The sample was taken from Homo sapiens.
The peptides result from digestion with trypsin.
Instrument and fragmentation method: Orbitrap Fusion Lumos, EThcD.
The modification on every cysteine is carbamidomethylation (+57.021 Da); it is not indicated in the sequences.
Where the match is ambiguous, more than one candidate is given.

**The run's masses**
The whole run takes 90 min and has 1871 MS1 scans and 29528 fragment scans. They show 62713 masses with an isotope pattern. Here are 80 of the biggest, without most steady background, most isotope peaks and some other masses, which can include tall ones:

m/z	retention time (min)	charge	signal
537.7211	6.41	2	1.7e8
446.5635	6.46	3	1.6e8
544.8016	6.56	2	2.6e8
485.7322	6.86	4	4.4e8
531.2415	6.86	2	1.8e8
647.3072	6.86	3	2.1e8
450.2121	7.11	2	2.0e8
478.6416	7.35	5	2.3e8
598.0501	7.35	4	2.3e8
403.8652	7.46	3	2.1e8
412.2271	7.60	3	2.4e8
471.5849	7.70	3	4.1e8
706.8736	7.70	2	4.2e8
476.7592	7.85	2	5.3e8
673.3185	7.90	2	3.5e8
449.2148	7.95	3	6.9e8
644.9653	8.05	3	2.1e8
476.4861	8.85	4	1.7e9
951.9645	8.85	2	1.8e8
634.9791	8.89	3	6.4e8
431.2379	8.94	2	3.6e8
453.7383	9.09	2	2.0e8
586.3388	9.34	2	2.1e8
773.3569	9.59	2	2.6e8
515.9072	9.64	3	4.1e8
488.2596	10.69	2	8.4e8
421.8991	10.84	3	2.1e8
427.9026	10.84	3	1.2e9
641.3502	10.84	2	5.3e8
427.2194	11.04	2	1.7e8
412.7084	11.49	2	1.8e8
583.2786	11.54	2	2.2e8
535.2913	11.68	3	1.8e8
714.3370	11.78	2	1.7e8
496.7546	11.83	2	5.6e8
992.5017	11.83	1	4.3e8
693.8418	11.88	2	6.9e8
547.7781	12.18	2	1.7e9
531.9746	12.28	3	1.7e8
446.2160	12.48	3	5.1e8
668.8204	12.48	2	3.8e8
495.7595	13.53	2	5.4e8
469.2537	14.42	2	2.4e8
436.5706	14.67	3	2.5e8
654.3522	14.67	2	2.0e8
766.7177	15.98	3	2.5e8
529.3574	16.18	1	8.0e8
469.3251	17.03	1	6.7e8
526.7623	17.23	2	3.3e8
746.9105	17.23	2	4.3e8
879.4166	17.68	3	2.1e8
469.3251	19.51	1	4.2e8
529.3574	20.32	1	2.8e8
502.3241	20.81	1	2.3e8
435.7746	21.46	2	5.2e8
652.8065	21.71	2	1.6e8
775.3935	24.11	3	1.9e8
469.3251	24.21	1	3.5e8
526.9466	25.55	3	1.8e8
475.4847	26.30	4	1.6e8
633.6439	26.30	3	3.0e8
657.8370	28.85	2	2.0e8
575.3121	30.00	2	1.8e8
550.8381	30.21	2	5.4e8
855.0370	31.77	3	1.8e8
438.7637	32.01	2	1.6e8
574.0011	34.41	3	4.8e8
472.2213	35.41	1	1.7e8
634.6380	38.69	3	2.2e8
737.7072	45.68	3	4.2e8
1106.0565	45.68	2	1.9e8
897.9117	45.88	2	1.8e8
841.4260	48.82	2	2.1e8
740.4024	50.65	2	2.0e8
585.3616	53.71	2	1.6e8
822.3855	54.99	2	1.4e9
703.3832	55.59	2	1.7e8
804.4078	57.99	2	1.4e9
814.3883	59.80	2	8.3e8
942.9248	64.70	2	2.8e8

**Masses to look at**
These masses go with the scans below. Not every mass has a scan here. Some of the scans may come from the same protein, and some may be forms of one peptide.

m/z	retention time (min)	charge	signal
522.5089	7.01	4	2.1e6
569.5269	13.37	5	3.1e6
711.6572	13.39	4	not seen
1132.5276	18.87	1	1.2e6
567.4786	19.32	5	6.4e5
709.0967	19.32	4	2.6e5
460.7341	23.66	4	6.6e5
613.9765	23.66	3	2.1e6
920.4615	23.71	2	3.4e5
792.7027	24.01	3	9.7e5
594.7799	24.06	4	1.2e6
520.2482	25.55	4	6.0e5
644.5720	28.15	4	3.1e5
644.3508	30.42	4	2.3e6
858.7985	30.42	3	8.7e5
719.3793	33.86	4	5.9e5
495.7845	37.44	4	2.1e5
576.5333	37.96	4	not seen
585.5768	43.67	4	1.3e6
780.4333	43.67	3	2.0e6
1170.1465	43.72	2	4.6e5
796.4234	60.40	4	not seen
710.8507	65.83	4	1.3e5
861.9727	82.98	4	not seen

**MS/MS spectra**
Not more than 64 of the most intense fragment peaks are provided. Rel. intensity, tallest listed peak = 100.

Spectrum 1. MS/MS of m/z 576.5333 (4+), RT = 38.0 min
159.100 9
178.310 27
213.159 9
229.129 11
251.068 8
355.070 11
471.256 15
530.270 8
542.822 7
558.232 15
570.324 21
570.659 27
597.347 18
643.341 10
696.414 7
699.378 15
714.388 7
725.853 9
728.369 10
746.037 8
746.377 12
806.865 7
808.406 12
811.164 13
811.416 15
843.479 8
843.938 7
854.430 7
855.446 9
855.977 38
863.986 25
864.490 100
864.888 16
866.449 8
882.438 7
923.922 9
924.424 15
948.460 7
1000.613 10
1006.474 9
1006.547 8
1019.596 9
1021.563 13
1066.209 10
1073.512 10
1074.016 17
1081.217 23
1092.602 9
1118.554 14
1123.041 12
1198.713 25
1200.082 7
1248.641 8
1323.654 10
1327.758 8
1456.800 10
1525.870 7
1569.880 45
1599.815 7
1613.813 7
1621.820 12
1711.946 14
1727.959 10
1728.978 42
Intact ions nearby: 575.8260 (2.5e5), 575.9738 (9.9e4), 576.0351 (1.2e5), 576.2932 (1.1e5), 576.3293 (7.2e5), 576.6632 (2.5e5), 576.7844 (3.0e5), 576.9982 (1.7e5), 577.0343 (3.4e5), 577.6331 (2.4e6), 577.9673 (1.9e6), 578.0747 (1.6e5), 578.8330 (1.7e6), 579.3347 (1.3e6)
Peptide candidates:
1. LYDAVLRGPMDSDDSHGSVLR (90%)
From: ATP-dependent (S)-NAD(P)H-hydrate dehydratase (NAXD, Q8IW45)
What each peak is: z1 159.100, z8 854.430, z15^2+ 806.865, z18^2+ 948.460, c11 1248.641, c13^2+ 725.853, c17^2+ 923.922, c20^2+ 1073.512, c17^2+ isotope 924.424, c20^2+ isotope 1074.016

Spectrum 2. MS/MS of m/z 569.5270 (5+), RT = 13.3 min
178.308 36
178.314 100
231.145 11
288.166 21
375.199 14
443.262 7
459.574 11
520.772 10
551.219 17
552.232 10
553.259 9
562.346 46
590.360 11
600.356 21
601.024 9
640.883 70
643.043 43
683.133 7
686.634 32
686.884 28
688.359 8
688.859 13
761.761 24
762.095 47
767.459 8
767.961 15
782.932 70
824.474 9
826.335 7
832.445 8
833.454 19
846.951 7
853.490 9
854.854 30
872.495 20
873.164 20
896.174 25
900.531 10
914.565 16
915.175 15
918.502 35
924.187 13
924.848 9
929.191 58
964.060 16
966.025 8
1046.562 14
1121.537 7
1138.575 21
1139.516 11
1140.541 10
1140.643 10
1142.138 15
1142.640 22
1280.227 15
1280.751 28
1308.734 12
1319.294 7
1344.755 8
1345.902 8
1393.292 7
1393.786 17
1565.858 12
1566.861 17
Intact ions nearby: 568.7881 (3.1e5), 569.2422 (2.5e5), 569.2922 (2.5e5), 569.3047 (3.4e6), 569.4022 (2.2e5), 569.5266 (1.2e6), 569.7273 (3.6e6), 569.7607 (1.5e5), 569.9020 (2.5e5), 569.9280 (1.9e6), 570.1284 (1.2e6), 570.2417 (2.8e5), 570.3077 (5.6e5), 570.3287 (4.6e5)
Peptide candidates:
1. RPPPPRPVAPPTRPAPPQRPPPPSGAR (90%)
From: Synaptojanin-1 (SYNJ1, O43426)
What each peak is: z9 918.502, z10 1046.562, z15^2+ 782.932, z16^2+ 833.454, z19^2+ 966.025, z22^2+ 1142.138, z22^3+ 761.761, c5 562.346, c8 914.565, c11^2+ 590.360, c12 1280.751, c12^2+ 640.883, c14^2+ 767.459, c17^3+ 600.356, c18^2+ 964.060, c18^3+ 643.043, c23^3+ 824.474, c24^3+ 853.490, c25^3+ 872.495, c26^3+ 896.174, z2+H 231.145, z3+H 288.166, z4+H 375.199, z15+H 1565.858, z22^3+ isotope 762.095, z22^2+ isotope 1142.640, z15+H isotope 1566.861

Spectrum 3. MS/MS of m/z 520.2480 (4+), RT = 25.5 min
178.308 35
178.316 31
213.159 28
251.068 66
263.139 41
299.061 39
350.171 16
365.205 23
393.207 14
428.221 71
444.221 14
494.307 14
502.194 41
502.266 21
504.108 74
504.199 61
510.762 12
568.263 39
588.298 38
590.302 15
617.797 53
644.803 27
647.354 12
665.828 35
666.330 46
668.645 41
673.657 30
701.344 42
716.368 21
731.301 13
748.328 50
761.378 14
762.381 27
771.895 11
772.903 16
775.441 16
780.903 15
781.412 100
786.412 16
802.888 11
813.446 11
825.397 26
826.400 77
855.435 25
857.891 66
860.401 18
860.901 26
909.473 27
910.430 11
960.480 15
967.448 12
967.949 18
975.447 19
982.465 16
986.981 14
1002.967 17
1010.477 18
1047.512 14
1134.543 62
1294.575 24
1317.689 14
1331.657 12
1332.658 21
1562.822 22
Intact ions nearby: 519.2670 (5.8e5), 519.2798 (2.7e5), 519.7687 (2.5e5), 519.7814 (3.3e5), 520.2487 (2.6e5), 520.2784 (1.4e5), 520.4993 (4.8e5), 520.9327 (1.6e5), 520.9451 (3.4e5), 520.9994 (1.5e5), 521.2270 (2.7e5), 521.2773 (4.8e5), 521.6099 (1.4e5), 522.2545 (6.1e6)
Peptide candidates:
1. QDVDLCLVSSCEYKHPK (99%)
From: Microtubule-associated protein 1B (MAP1B, P46821)
What each peak is: y8^3+ 350.171, y9^2+ 568.263, y10^2+ 617.797, z3 365.205, z6^2+ 393.207, z11 1331.657, z11^2+ 666.330, z13^2+ 802.888, z14^2+ 860.401, z16^2+ 967.448, b6 731.301, c5 588.298, c6 748.328, c8 960.480, c9 1047.512, c10 1134.543, c11 1294.575, c14^2+ 857.891, y11-NH3^2+ 665.828, z4+H 494.307, z6+H 786.412, z11+H 1332.658, z14^2+ isotope 860.901, z16^2+ isotope 967.949

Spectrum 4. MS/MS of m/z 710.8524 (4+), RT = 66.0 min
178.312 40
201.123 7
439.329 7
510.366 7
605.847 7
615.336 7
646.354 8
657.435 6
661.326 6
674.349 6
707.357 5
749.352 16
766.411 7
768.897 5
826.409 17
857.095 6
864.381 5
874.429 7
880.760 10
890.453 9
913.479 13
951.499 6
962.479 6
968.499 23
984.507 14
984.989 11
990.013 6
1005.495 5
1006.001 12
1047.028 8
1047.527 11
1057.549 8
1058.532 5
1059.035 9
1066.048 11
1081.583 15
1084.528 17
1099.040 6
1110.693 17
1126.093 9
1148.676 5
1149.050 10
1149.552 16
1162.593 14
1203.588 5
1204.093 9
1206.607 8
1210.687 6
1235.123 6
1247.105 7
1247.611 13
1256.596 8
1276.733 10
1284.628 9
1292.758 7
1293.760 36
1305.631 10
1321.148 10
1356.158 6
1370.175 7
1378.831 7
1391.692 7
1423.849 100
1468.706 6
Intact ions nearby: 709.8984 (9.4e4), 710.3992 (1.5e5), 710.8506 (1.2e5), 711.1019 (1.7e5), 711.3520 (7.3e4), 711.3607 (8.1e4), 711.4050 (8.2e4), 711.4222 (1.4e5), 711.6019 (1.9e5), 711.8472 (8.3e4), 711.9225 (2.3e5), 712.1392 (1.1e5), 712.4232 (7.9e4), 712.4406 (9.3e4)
Peptide candidates:
1. SLMSSPEDLTKDFEELKAEEVDVTK (99%)
From: Microtubule-associated protein 1B (MAP1B, P46821)
What each peak is: y8 890.453, y13^2+ 768.897, y14^2+ 826.409, y23^3+ 880.760, z6 674.349, z8 874.429, z18^2+ 1047.028, z21^2+ 1203.588, z22^2+ 1247.105, b2 201.123, c7 749.352, c8 864.381, c11 1206.607, c12^2+ 661.326, c13 1468.706, c19^2+ 1084.528, c20^2+ 1149.050, c23^2+ 1305.631, c24^2+ 1356.158, z18^2+ isotope 1047.527, c20^2+ isotope 1149.552, z21^2+ isotope 1204.093, z22^2+ isotope 1247.611

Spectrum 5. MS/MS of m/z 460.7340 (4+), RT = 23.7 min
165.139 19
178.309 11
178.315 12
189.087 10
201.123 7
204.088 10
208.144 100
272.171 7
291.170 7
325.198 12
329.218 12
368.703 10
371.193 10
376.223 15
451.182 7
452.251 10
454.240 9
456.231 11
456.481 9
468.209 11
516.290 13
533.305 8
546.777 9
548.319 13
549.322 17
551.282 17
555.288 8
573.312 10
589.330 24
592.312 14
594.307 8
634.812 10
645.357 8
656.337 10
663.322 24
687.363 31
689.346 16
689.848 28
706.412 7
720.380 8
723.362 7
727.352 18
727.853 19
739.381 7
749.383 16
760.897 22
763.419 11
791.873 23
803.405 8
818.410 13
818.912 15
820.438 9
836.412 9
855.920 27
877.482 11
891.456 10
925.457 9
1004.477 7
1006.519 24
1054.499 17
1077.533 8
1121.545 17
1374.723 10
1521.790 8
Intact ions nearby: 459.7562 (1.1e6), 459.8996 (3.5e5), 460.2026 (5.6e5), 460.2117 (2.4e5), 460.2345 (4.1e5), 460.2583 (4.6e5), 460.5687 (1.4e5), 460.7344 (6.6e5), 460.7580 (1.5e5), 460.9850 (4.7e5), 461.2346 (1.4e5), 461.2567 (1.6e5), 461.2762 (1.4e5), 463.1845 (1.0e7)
Peptide candidates:
1. STDFAPIKEDFGQEKK (99%)
From: Microtubule-associated protein 1B (MAP1B, P46821)
What each peak is: y5 589.330, y6^2+ 368.703, y14^3+ 551.282, z4 516.290, z5 573.312, z6 720.380, z9^2+ 546.777, z12^2+ 687.363, z13^2+ 760.897, z14^2+ 818.410, b2 189.087, b4 451.182, c4 468.209, c7 749.383, c8 877.482, c9 1006.519, c10 1121.545, c11^2+ 634.812, c12^2+ 663.322, c13^2+ 727.352, c14^2+ 791.873, c15^2+ 855.920, z7+H 836.412, z12+H 1374.723, z13+H 1521.790, prec-H2O^4+ 456.231, prec-NH3^4+ 456.481, c13^2+ isotope 727.853, z14^2+ isotope 818.912

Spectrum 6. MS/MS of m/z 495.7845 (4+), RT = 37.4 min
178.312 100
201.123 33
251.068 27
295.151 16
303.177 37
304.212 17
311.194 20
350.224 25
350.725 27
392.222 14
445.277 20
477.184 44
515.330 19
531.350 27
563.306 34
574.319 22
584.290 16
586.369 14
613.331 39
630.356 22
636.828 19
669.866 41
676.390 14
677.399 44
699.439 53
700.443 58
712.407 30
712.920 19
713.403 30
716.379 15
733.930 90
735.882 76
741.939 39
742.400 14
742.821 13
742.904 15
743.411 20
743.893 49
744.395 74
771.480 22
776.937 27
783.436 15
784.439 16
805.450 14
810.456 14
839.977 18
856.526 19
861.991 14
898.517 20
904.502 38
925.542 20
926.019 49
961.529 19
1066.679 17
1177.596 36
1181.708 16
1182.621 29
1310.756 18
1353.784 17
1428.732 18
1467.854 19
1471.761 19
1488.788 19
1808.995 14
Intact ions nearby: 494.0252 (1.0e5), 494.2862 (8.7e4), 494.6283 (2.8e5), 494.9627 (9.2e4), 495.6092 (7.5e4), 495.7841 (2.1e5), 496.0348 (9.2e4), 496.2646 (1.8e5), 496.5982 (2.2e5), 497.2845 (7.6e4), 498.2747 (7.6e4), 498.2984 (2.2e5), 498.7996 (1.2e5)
Peptide candidates:
1. REVIDLLKPDQVEGIQK (99%)
From: Kinectin (KTN1, Q86UP2)
What each peak is: y4 445.277, y5 574.319, z10^2+ 563.306, z12^2+ 676.390, z15^2+ 839.977, z16^2+ 904.502, b5 613.331, c2 303.177, c4 515.330, c5 630.356, c7 856.526, c13^2+ 776.937, c14^2+ 805.450, c15^2+ 861.991, c16^2+ 926.019, y7-H2O 783.436, y7-H2O^2+ 392.222, z16+H 1808.995

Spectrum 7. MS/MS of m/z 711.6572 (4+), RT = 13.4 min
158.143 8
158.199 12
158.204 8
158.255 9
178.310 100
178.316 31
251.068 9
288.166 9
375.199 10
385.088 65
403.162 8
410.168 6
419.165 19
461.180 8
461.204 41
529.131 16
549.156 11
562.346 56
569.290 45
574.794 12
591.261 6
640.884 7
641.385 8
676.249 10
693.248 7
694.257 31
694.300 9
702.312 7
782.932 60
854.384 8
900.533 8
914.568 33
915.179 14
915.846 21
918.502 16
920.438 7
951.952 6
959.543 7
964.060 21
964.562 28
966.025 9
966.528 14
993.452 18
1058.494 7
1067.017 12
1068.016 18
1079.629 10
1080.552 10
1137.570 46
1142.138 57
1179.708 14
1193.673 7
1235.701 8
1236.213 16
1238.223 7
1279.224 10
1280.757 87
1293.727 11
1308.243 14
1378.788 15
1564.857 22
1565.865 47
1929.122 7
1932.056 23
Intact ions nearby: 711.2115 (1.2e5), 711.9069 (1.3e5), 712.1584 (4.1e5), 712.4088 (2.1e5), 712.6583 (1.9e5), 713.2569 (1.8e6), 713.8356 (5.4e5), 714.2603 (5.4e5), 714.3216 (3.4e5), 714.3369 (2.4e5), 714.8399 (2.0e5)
Same neutral mass as scan 2, in a different charge state and at about the same time. Shared peaks include scan 2's c8, c12, c12^2+, c18^2+, z9, z15^2+, z19^2+ and z22^2+.
Peptide candidates:
1. RPPPPRPVAPPTRPAPPQRPPPPSGAR (90%)
From: Synaptojanin-1 (SYNJ1, O43426)
What each peak is: z9 918.502, z15 1564.857, z15^2+ 782.932, z19^2+ 966.025, z22^2+ 1142.138, c5 562.346, c8 914.568, c11 1179.708, c12 1280.757, c12^2+ 640.884, c18^2+ 964.060, c23^2+ 1236.213, c25^2+ 1308.243, z3+H 288.166, z4+H 375.199, z15+H 1565.865, z19+H 1932.056, c12^2+ isotope 641.385, c18^2+ isotope 964.562, z19^2+ isotope 966.528

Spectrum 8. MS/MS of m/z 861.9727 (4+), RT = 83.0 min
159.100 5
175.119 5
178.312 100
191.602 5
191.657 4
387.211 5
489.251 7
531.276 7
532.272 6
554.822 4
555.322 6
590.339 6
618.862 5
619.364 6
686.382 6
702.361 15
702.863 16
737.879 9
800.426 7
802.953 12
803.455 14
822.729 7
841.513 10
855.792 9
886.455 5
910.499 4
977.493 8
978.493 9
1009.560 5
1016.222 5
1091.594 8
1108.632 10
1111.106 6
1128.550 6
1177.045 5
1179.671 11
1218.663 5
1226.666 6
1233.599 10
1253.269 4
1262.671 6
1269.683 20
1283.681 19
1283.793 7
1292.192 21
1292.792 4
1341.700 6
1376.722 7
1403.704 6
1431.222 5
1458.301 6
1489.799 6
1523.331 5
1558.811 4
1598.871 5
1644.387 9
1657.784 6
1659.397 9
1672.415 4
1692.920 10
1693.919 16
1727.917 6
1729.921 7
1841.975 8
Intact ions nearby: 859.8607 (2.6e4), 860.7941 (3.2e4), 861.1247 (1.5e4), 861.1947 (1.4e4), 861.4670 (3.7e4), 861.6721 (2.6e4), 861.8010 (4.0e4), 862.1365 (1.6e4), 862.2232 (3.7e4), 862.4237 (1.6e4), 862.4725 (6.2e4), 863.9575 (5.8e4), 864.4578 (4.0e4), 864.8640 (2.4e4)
Peptide candidates:
1. IDGVEQLNNILVIGMTNRPDLIDEALLRPGR (90%)
From: Vesicle-fusing ATPase (NSF, P46459)
What each peak is: y1 175.119, z1 159.100, z11^2+ 618.862, z14^2+ 802.953, z16^2+ 910.499, z26^2+ 1458.301, c5 531.276, c8 886.455, c11 1226.666, c16 1727.917, c17 1841.975, c22^2+ 1218.663, c30^2+ 1644.387, b29-NH3^2+ 1598.871, z11^2+ isotope 619.364, z14^2+ isotope 803.455

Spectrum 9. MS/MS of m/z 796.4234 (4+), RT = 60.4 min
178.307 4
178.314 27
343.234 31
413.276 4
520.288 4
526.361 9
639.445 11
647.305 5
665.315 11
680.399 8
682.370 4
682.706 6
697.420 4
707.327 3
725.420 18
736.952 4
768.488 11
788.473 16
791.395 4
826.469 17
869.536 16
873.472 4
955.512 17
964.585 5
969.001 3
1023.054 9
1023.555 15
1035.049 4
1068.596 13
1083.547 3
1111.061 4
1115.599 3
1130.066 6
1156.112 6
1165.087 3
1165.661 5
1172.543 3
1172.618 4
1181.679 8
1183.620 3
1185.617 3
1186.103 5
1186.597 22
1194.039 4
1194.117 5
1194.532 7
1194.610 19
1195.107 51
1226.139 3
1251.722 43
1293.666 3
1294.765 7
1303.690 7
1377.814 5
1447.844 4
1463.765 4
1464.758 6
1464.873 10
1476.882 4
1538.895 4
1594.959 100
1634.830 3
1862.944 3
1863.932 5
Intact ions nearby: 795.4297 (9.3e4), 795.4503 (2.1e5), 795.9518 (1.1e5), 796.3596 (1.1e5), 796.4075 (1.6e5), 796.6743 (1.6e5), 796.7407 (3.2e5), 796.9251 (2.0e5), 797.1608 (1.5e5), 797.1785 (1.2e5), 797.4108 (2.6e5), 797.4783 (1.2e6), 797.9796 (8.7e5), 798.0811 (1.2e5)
Peptide candidates:
1. LQEPLVPVAAPMPQSGPQPNLETPPQPPPR (60%)
2. other (40%)
From: Synaptojanin-1 (SYNJ1, O43426), if the peptide is right
What each peak is: y18^2+ 969.001, z8 873.472, z10 1115.599, z25^2+ 1293.666, b6 680.399, c6 697.420, c9 964.585, y23-H2O^2+ 1194.610, y23-NH3^2+ 1195.107

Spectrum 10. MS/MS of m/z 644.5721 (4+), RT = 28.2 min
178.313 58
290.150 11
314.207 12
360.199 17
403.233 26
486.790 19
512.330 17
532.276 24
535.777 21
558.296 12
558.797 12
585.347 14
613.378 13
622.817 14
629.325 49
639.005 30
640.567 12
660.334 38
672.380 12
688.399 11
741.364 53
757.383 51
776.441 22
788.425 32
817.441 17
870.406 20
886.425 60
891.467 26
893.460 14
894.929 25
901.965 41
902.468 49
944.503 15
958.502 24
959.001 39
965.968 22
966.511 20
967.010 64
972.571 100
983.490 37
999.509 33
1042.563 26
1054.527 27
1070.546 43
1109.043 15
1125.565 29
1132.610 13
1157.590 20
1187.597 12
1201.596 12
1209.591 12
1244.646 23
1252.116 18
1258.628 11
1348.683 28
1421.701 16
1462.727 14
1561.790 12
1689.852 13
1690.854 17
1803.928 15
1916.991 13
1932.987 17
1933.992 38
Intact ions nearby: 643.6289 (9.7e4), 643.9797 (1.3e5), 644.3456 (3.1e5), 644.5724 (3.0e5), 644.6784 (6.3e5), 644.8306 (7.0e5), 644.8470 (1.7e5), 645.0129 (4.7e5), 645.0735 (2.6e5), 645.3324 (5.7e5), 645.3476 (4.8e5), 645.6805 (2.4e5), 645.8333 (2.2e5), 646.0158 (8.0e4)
Peptide candidates:
1. GERDILSNGQQVLVCSQEGSSRR (60%)
2. other (40%)
From: ATP-dependent (S)-NAD(P)H-hydrate dehydratase (NAXD, Q8IW45), if the peptide is right
What each peak is: z16^2+ 894.929, z20^2+ 1109.043, c3 360.199, c7 788.425, c8 902.468, c22^2+ 1209.591
Likely also present: FAALEQPEVER, charge 2, m/z 644.83; its peaks: b3 290.150, b4 403.233, b5 532.276, y5 629.325, b6 660.334, b7 757.383, b8 886.425, y8 999.509, y9 1070.546

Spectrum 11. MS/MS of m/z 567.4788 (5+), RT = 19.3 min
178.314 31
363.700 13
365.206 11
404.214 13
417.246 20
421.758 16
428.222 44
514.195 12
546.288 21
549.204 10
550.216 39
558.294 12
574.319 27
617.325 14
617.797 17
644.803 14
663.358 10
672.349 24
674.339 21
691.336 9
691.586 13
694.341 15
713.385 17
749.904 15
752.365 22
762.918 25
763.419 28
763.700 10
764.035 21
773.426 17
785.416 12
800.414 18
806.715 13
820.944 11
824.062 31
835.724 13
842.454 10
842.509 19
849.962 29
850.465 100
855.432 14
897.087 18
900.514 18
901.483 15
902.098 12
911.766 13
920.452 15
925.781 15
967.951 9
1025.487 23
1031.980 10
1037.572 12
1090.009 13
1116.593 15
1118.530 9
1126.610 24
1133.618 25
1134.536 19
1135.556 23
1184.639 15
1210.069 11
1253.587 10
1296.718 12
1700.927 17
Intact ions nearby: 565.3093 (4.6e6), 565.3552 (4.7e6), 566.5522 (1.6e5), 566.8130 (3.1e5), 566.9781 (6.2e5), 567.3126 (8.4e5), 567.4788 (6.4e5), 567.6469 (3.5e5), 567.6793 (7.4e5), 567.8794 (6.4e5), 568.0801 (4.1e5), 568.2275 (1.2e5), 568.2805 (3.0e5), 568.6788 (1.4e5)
Peptide candidates:
1. KSPSEARQDVDLCLVSSCEYKHPK (99%)
From: Microtubule-associated protein 1B (MAP1B, P46821)
What each peak is: y10^2+ 617.797, y11^2+ 674.339, z3 365.206, z19^3+ 763.700, z20^3+ 806.715, z21^3+ 835.724, z23^3+ 897.087, c4 417.246, c5 546.288, c6 617.325, c7 773.426, c8 901.483, c10^2+ 558.294, c12^2+ 672.349, c13^2+ 752.365, c18^2+ 1025.487, c19^2+ 1090.009, c21^3+ 824.062, c23^3+ 902.098, z19^3+ isotope 764.035

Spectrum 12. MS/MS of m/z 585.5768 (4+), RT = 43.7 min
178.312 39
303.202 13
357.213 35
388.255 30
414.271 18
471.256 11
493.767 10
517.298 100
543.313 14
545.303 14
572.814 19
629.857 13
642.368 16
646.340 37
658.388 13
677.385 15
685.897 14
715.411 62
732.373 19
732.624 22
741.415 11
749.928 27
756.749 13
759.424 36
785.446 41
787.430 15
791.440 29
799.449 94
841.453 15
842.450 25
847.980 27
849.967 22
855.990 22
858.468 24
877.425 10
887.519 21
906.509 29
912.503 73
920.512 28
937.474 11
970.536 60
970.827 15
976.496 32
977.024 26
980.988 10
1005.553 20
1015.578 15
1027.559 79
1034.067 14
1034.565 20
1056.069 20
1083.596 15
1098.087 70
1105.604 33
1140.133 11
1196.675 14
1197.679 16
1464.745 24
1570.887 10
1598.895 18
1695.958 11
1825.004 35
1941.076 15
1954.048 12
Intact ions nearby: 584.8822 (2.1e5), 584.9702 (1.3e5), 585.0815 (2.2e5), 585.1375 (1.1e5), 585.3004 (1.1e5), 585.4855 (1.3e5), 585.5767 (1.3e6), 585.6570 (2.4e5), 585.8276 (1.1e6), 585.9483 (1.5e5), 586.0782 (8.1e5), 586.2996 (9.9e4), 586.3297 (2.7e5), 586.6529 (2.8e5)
Peptide candidates:
1. KEIEELKQELIQAEIQNGVK (99%)
From: Aminoacyl tRNA synthase complex-interacting multifunctional protein 1 (AIMP1, Q12904)
What each peak is: y3 303.202, y5 545.303, y6 658.388, y7 787.430, y8 858.468, y9^2+ 493.767, y14^2+ 799.449, y15^2+ 855.990, y16^2+ 920.512, z6 642.368, z8 842.450, z10 1083.596, z11 1196.675, z14^2+ 791.440, z15^2+ 847.980, z16^2+ 912.503, z17^2+ 977.024, z19^2+ 1098.087, b11^2+ 677.385, b12^2+ 741.415, b14^2+ 841.453, c3 388.255, c4 517.298, c5 646.340, c6 759.424, c7 887.519, c8 1015.578, c9^2+ 572.814, c11^2+ 685.897, c12^2+ 749.928, c13^2+ 785.446, c14^2+ 849.967, c15^2+ 906.509, c16^2+ 970.536, c17^2+ 1027.559, c18^2+ 1056.069, c19^2+ 1105.604, z11+H 1197.679, z15+H 1695.958, z16+H 1825.004, z17+H 1954.048

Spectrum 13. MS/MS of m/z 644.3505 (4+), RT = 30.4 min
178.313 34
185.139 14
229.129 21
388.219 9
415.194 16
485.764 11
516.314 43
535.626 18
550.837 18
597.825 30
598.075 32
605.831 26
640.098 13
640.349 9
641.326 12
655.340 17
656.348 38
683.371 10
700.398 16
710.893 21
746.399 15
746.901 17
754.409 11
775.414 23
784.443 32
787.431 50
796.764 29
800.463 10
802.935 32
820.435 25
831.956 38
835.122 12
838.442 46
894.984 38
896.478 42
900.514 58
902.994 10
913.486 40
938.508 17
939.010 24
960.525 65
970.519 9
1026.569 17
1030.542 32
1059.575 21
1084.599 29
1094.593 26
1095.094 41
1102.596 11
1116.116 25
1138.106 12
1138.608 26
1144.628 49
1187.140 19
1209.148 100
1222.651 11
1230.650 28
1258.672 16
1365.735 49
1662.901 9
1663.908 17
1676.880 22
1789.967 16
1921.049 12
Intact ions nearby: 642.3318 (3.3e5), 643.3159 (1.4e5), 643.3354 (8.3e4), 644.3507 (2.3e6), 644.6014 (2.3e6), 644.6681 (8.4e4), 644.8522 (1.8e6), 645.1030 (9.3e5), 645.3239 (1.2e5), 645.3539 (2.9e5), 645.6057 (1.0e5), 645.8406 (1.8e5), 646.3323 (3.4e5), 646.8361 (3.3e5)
Peptide candidates:
1. VSPSKSPSLSPSPPSPLEKTPLGER (99%)
From: Microtubule-associated protein 1B (MAP1B, P46821)
What each peak is: y7 800.463, y13^2+ 710.893, y14^2+ 754.409, y15^2+ 802.935, y15^3+ 535.626, y17^2+ 902.994, y21^2+ 1102.596, y23^3+ 796.764, y23^4+ 597.825, z6 656.348, z7 784.443, z8 913.486, z9 1026.569, z11^2+ 605.831, z14^2+ 746.399, z16^2+ 838.442, z17^2+ 894.984, z18^2+ 938.508, z20^2+ 1030.542, z21^2+ 1094.593, z22^2+ 1138.106, z24^3+ 820.435, b7 683.371, b10 970.519, b10^2+ 485.764, c4 388.219, c5 516.314, c7 700.398, c8 787.431, c9 900.514, c11 1084.599, c14 1365.735, c16^2+ 775.414, c17 1662.901, c17^2+ 831.956, c18^2+ 896.478, c19^2+ 960.525, c21^2+ 1059.575, c22^2+ 1116.116, c23^2+ 1144.628, c24^2+ 1209.148, y6-NH3 655.340, z16+H 1676.880, z17+H 1789.967, prec-NH3^4+ 640.098, y23^4+ isotope 598.075, prec-NH3^4+ isotope 640.349, z14^2+ isotope 746.901, z18^2+ isotope 939.010, z21^2+ isotope 1095.094, z22^2+ isotope 1138.608, c17 isotope 1663.908

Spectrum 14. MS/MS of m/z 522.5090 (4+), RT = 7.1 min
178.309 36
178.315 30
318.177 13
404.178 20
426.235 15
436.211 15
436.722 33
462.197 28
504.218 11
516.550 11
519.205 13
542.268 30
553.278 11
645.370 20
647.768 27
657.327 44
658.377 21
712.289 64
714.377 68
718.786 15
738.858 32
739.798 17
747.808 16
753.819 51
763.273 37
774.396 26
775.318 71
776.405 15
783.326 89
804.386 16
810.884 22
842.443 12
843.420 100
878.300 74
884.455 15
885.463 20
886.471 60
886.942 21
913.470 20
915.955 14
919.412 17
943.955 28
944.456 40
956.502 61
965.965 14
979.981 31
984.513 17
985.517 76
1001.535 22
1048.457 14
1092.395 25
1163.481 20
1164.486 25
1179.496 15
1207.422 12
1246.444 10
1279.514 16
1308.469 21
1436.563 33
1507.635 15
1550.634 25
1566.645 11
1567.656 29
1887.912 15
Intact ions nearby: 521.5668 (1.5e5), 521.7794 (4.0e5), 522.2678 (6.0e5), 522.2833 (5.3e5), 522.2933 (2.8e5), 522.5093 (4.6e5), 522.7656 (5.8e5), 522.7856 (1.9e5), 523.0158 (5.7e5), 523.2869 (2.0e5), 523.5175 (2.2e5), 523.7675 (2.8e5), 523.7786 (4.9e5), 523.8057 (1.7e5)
Peptide candidates:
1. KEEERQEALRQQEEER (45%)
2. other (55%)
From: Complexin-2 (CPLX2, Q6PUV4), if the peptide is right
What each peak is: y15^2+ 979.981

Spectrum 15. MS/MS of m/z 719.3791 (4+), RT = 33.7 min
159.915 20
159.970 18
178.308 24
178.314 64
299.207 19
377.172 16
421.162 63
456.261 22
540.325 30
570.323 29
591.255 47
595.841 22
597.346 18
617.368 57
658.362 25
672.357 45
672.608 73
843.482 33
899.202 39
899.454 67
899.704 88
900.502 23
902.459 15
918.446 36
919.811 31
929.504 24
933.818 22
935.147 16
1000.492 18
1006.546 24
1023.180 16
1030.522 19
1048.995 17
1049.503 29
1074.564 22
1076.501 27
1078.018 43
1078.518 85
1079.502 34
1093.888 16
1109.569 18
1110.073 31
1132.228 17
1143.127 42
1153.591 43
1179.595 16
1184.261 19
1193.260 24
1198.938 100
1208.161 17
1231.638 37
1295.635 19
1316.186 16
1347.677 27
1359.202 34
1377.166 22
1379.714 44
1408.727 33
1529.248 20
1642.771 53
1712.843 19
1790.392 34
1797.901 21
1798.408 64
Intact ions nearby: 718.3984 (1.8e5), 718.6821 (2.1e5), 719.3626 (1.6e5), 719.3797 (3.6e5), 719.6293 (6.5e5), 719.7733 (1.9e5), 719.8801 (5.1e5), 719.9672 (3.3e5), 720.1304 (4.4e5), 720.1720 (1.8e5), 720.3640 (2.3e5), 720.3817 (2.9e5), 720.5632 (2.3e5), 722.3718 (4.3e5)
Peptide candidates:
1. TSPCQSPTISEGPVPSLPIRPSRAPSR (90%)
From: Synaptojanin-1 (SYNJ1, O43426)
What each peak is: y25^4+ 672.357, z5 570.323, z11^2+ 617.368, z17^2+ 900.502, z22^2+ 1143.127, z26^3+ 919.811, c5 591.255, c10 1076.501, c16 1642.771, c21^2+ 1110.073, c22^2+ 1153.591, c23^2+ 1231.638, c26^2+ 1359.202, z6+H 658.362, y25^4+ isotope 672.608

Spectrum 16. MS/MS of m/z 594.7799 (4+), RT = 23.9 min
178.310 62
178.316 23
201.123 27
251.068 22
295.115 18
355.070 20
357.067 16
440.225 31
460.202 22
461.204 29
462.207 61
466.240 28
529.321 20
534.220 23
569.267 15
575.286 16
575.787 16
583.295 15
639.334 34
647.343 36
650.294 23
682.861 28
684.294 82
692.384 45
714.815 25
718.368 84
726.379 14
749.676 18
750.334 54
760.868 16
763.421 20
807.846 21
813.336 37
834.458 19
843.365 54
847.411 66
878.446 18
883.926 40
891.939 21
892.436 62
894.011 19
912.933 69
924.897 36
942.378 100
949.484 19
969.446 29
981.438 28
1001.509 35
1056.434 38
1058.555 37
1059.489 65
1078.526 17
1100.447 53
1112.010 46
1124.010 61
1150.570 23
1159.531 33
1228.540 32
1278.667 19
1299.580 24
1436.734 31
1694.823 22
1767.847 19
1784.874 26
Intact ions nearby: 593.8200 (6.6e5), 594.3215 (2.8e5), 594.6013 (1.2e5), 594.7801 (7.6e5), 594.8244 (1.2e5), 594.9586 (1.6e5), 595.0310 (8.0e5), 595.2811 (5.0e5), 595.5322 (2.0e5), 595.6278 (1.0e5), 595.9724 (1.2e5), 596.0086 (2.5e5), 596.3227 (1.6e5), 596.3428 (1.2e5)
Peptide candidates:
1. HSPTEDEESAKAEADAYIREK (99%)
From: Microtubule-associated protein 1B (MAP1B, P46821)
What each peak is: y10^2+ 583.295, y11^2+ 647.343, y12^2+ 682.861, y13^2+ 726.379, y16^2+ 912.933, z4 529.321, z5 692.384, z6 763.421, z7 878.446, z8 949.484, z9 1078.526, z10^2+ 575.286, z11^2+ 639.334, z13^2+ 718.368, z15^2+ 847.411, z17^2+ 969.446, z20^2+ 1112.010, c4 440.225, c5 569.267, c6 684.294, c7 813.336, c8 942.378, c10 1100.447, c11 1228.540, c12 1299.580, c12^2+ 650.294, c13^2+ 714.815, c14^2+ 750.334, c15^2+ 807.846, c16^2+ 843.365, c17^2+ 924.897, c18^2+ 981.438, c19^2+ 1059.489, c20^2+ 1124.010, c20^3+ 749.676, z10+H 1150.570, z11+H 1278.667, z13+H 1436.734, z15+H 1694.823, z10^2+ isotope 575.787

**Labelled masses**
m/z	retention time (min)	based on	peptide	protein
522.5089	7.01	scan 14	KEEERQEALRQQEEER (only a guess)	CPLX2, if the peptide is right
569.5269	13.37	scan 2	RPPPPRPVAPPTRPAPPQRPPPPSGAR	SYNJ1
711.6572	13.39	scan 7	RPPPPRPVAPPTRPAPPQRPPPPSGAR	SYNJ1
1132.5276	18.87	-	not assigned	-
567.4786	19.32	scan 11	KSPSEARQDVDLCLVSSCEYKHPK	MAP1B
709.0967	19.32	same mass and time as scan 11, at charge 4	KSPSEARQDVDLCLVSSCEYKHPK	MAP1B
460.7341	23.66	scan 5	STDFAPIKEDFGQEKK	MAP1B
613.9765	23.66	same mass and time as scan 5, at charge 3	STDFAPIKEDFGQEKK	MAP1B
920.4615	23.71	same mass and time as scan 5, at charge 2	STDFAPIKEDFGQEKK	MAP1B
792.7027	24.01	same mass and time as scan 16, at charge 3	HSPTEDEESAKAEADAYIREK	MAP1B
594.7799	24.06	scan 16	HSPTEDEESAKAEADAYIREK	MAP1B
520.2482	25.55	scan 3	QDVDLCLVSSCEYKHPK	MAP1B
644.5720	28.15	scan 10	GERDILSNGQQVLVCSQEGSSRR (uncertain)	NAXD, if the peptide is right
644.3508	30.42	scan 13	VSPSKSPSLSPSPPSPLEKTPLGER	MAP1B
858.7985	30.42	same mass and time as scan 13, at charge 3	VSPSKSPSLSPSPPSPLEKTPLGER	MAP1B
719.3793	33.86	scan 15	TSPCQSPTISEGPVPSLPIRPSRAPSR	SYNJ1
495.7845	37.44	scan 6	REVIDLLKPDQVEGIQK	KTN1
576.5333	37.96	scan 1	LYDAVLRGPMDSDDSHGSVLR	NAXD
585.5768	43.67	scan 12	KEIEELKQELIQAEIQNGVK	AIMP1
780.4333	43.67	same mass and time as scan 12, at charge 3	KEIEELKQELIQAEIQNGVK	AIMP1
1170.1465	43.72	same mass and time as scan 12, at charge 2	KEIEELKQELIQAEIQNGVK	AIMP1
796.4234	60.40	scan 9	LQEPLVPVAAPMPQSGPQPNLETPPQPPPR (uncertain)	SYNJ1, if the peptide is right
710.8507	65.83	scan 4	SLMSSPEDLTKDFEELKAEEVDVTK	MAP1B
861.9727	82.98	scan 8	IDGVEQLNNILVIGMTNRPDLIDEALLRPGR	NSF

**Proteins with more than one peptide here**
- Scans 2, 7 and 15: 2 peptides of Synaptojanin-1 (SYNJ1, O43426). These scans cover residues 1048-1074 and 1107-1133 of its 1573 residues. Scan 9 may belong here too.
- Scans 3, 4, 5, 11, 13 and 16: 6 peptides of Microtubule-associated protein 1B (MAP1B, P46821). These scans cover residues 828-852, 969-989, 1251-1275, 1462-1477 and 2071-2094 of its 2468 residues.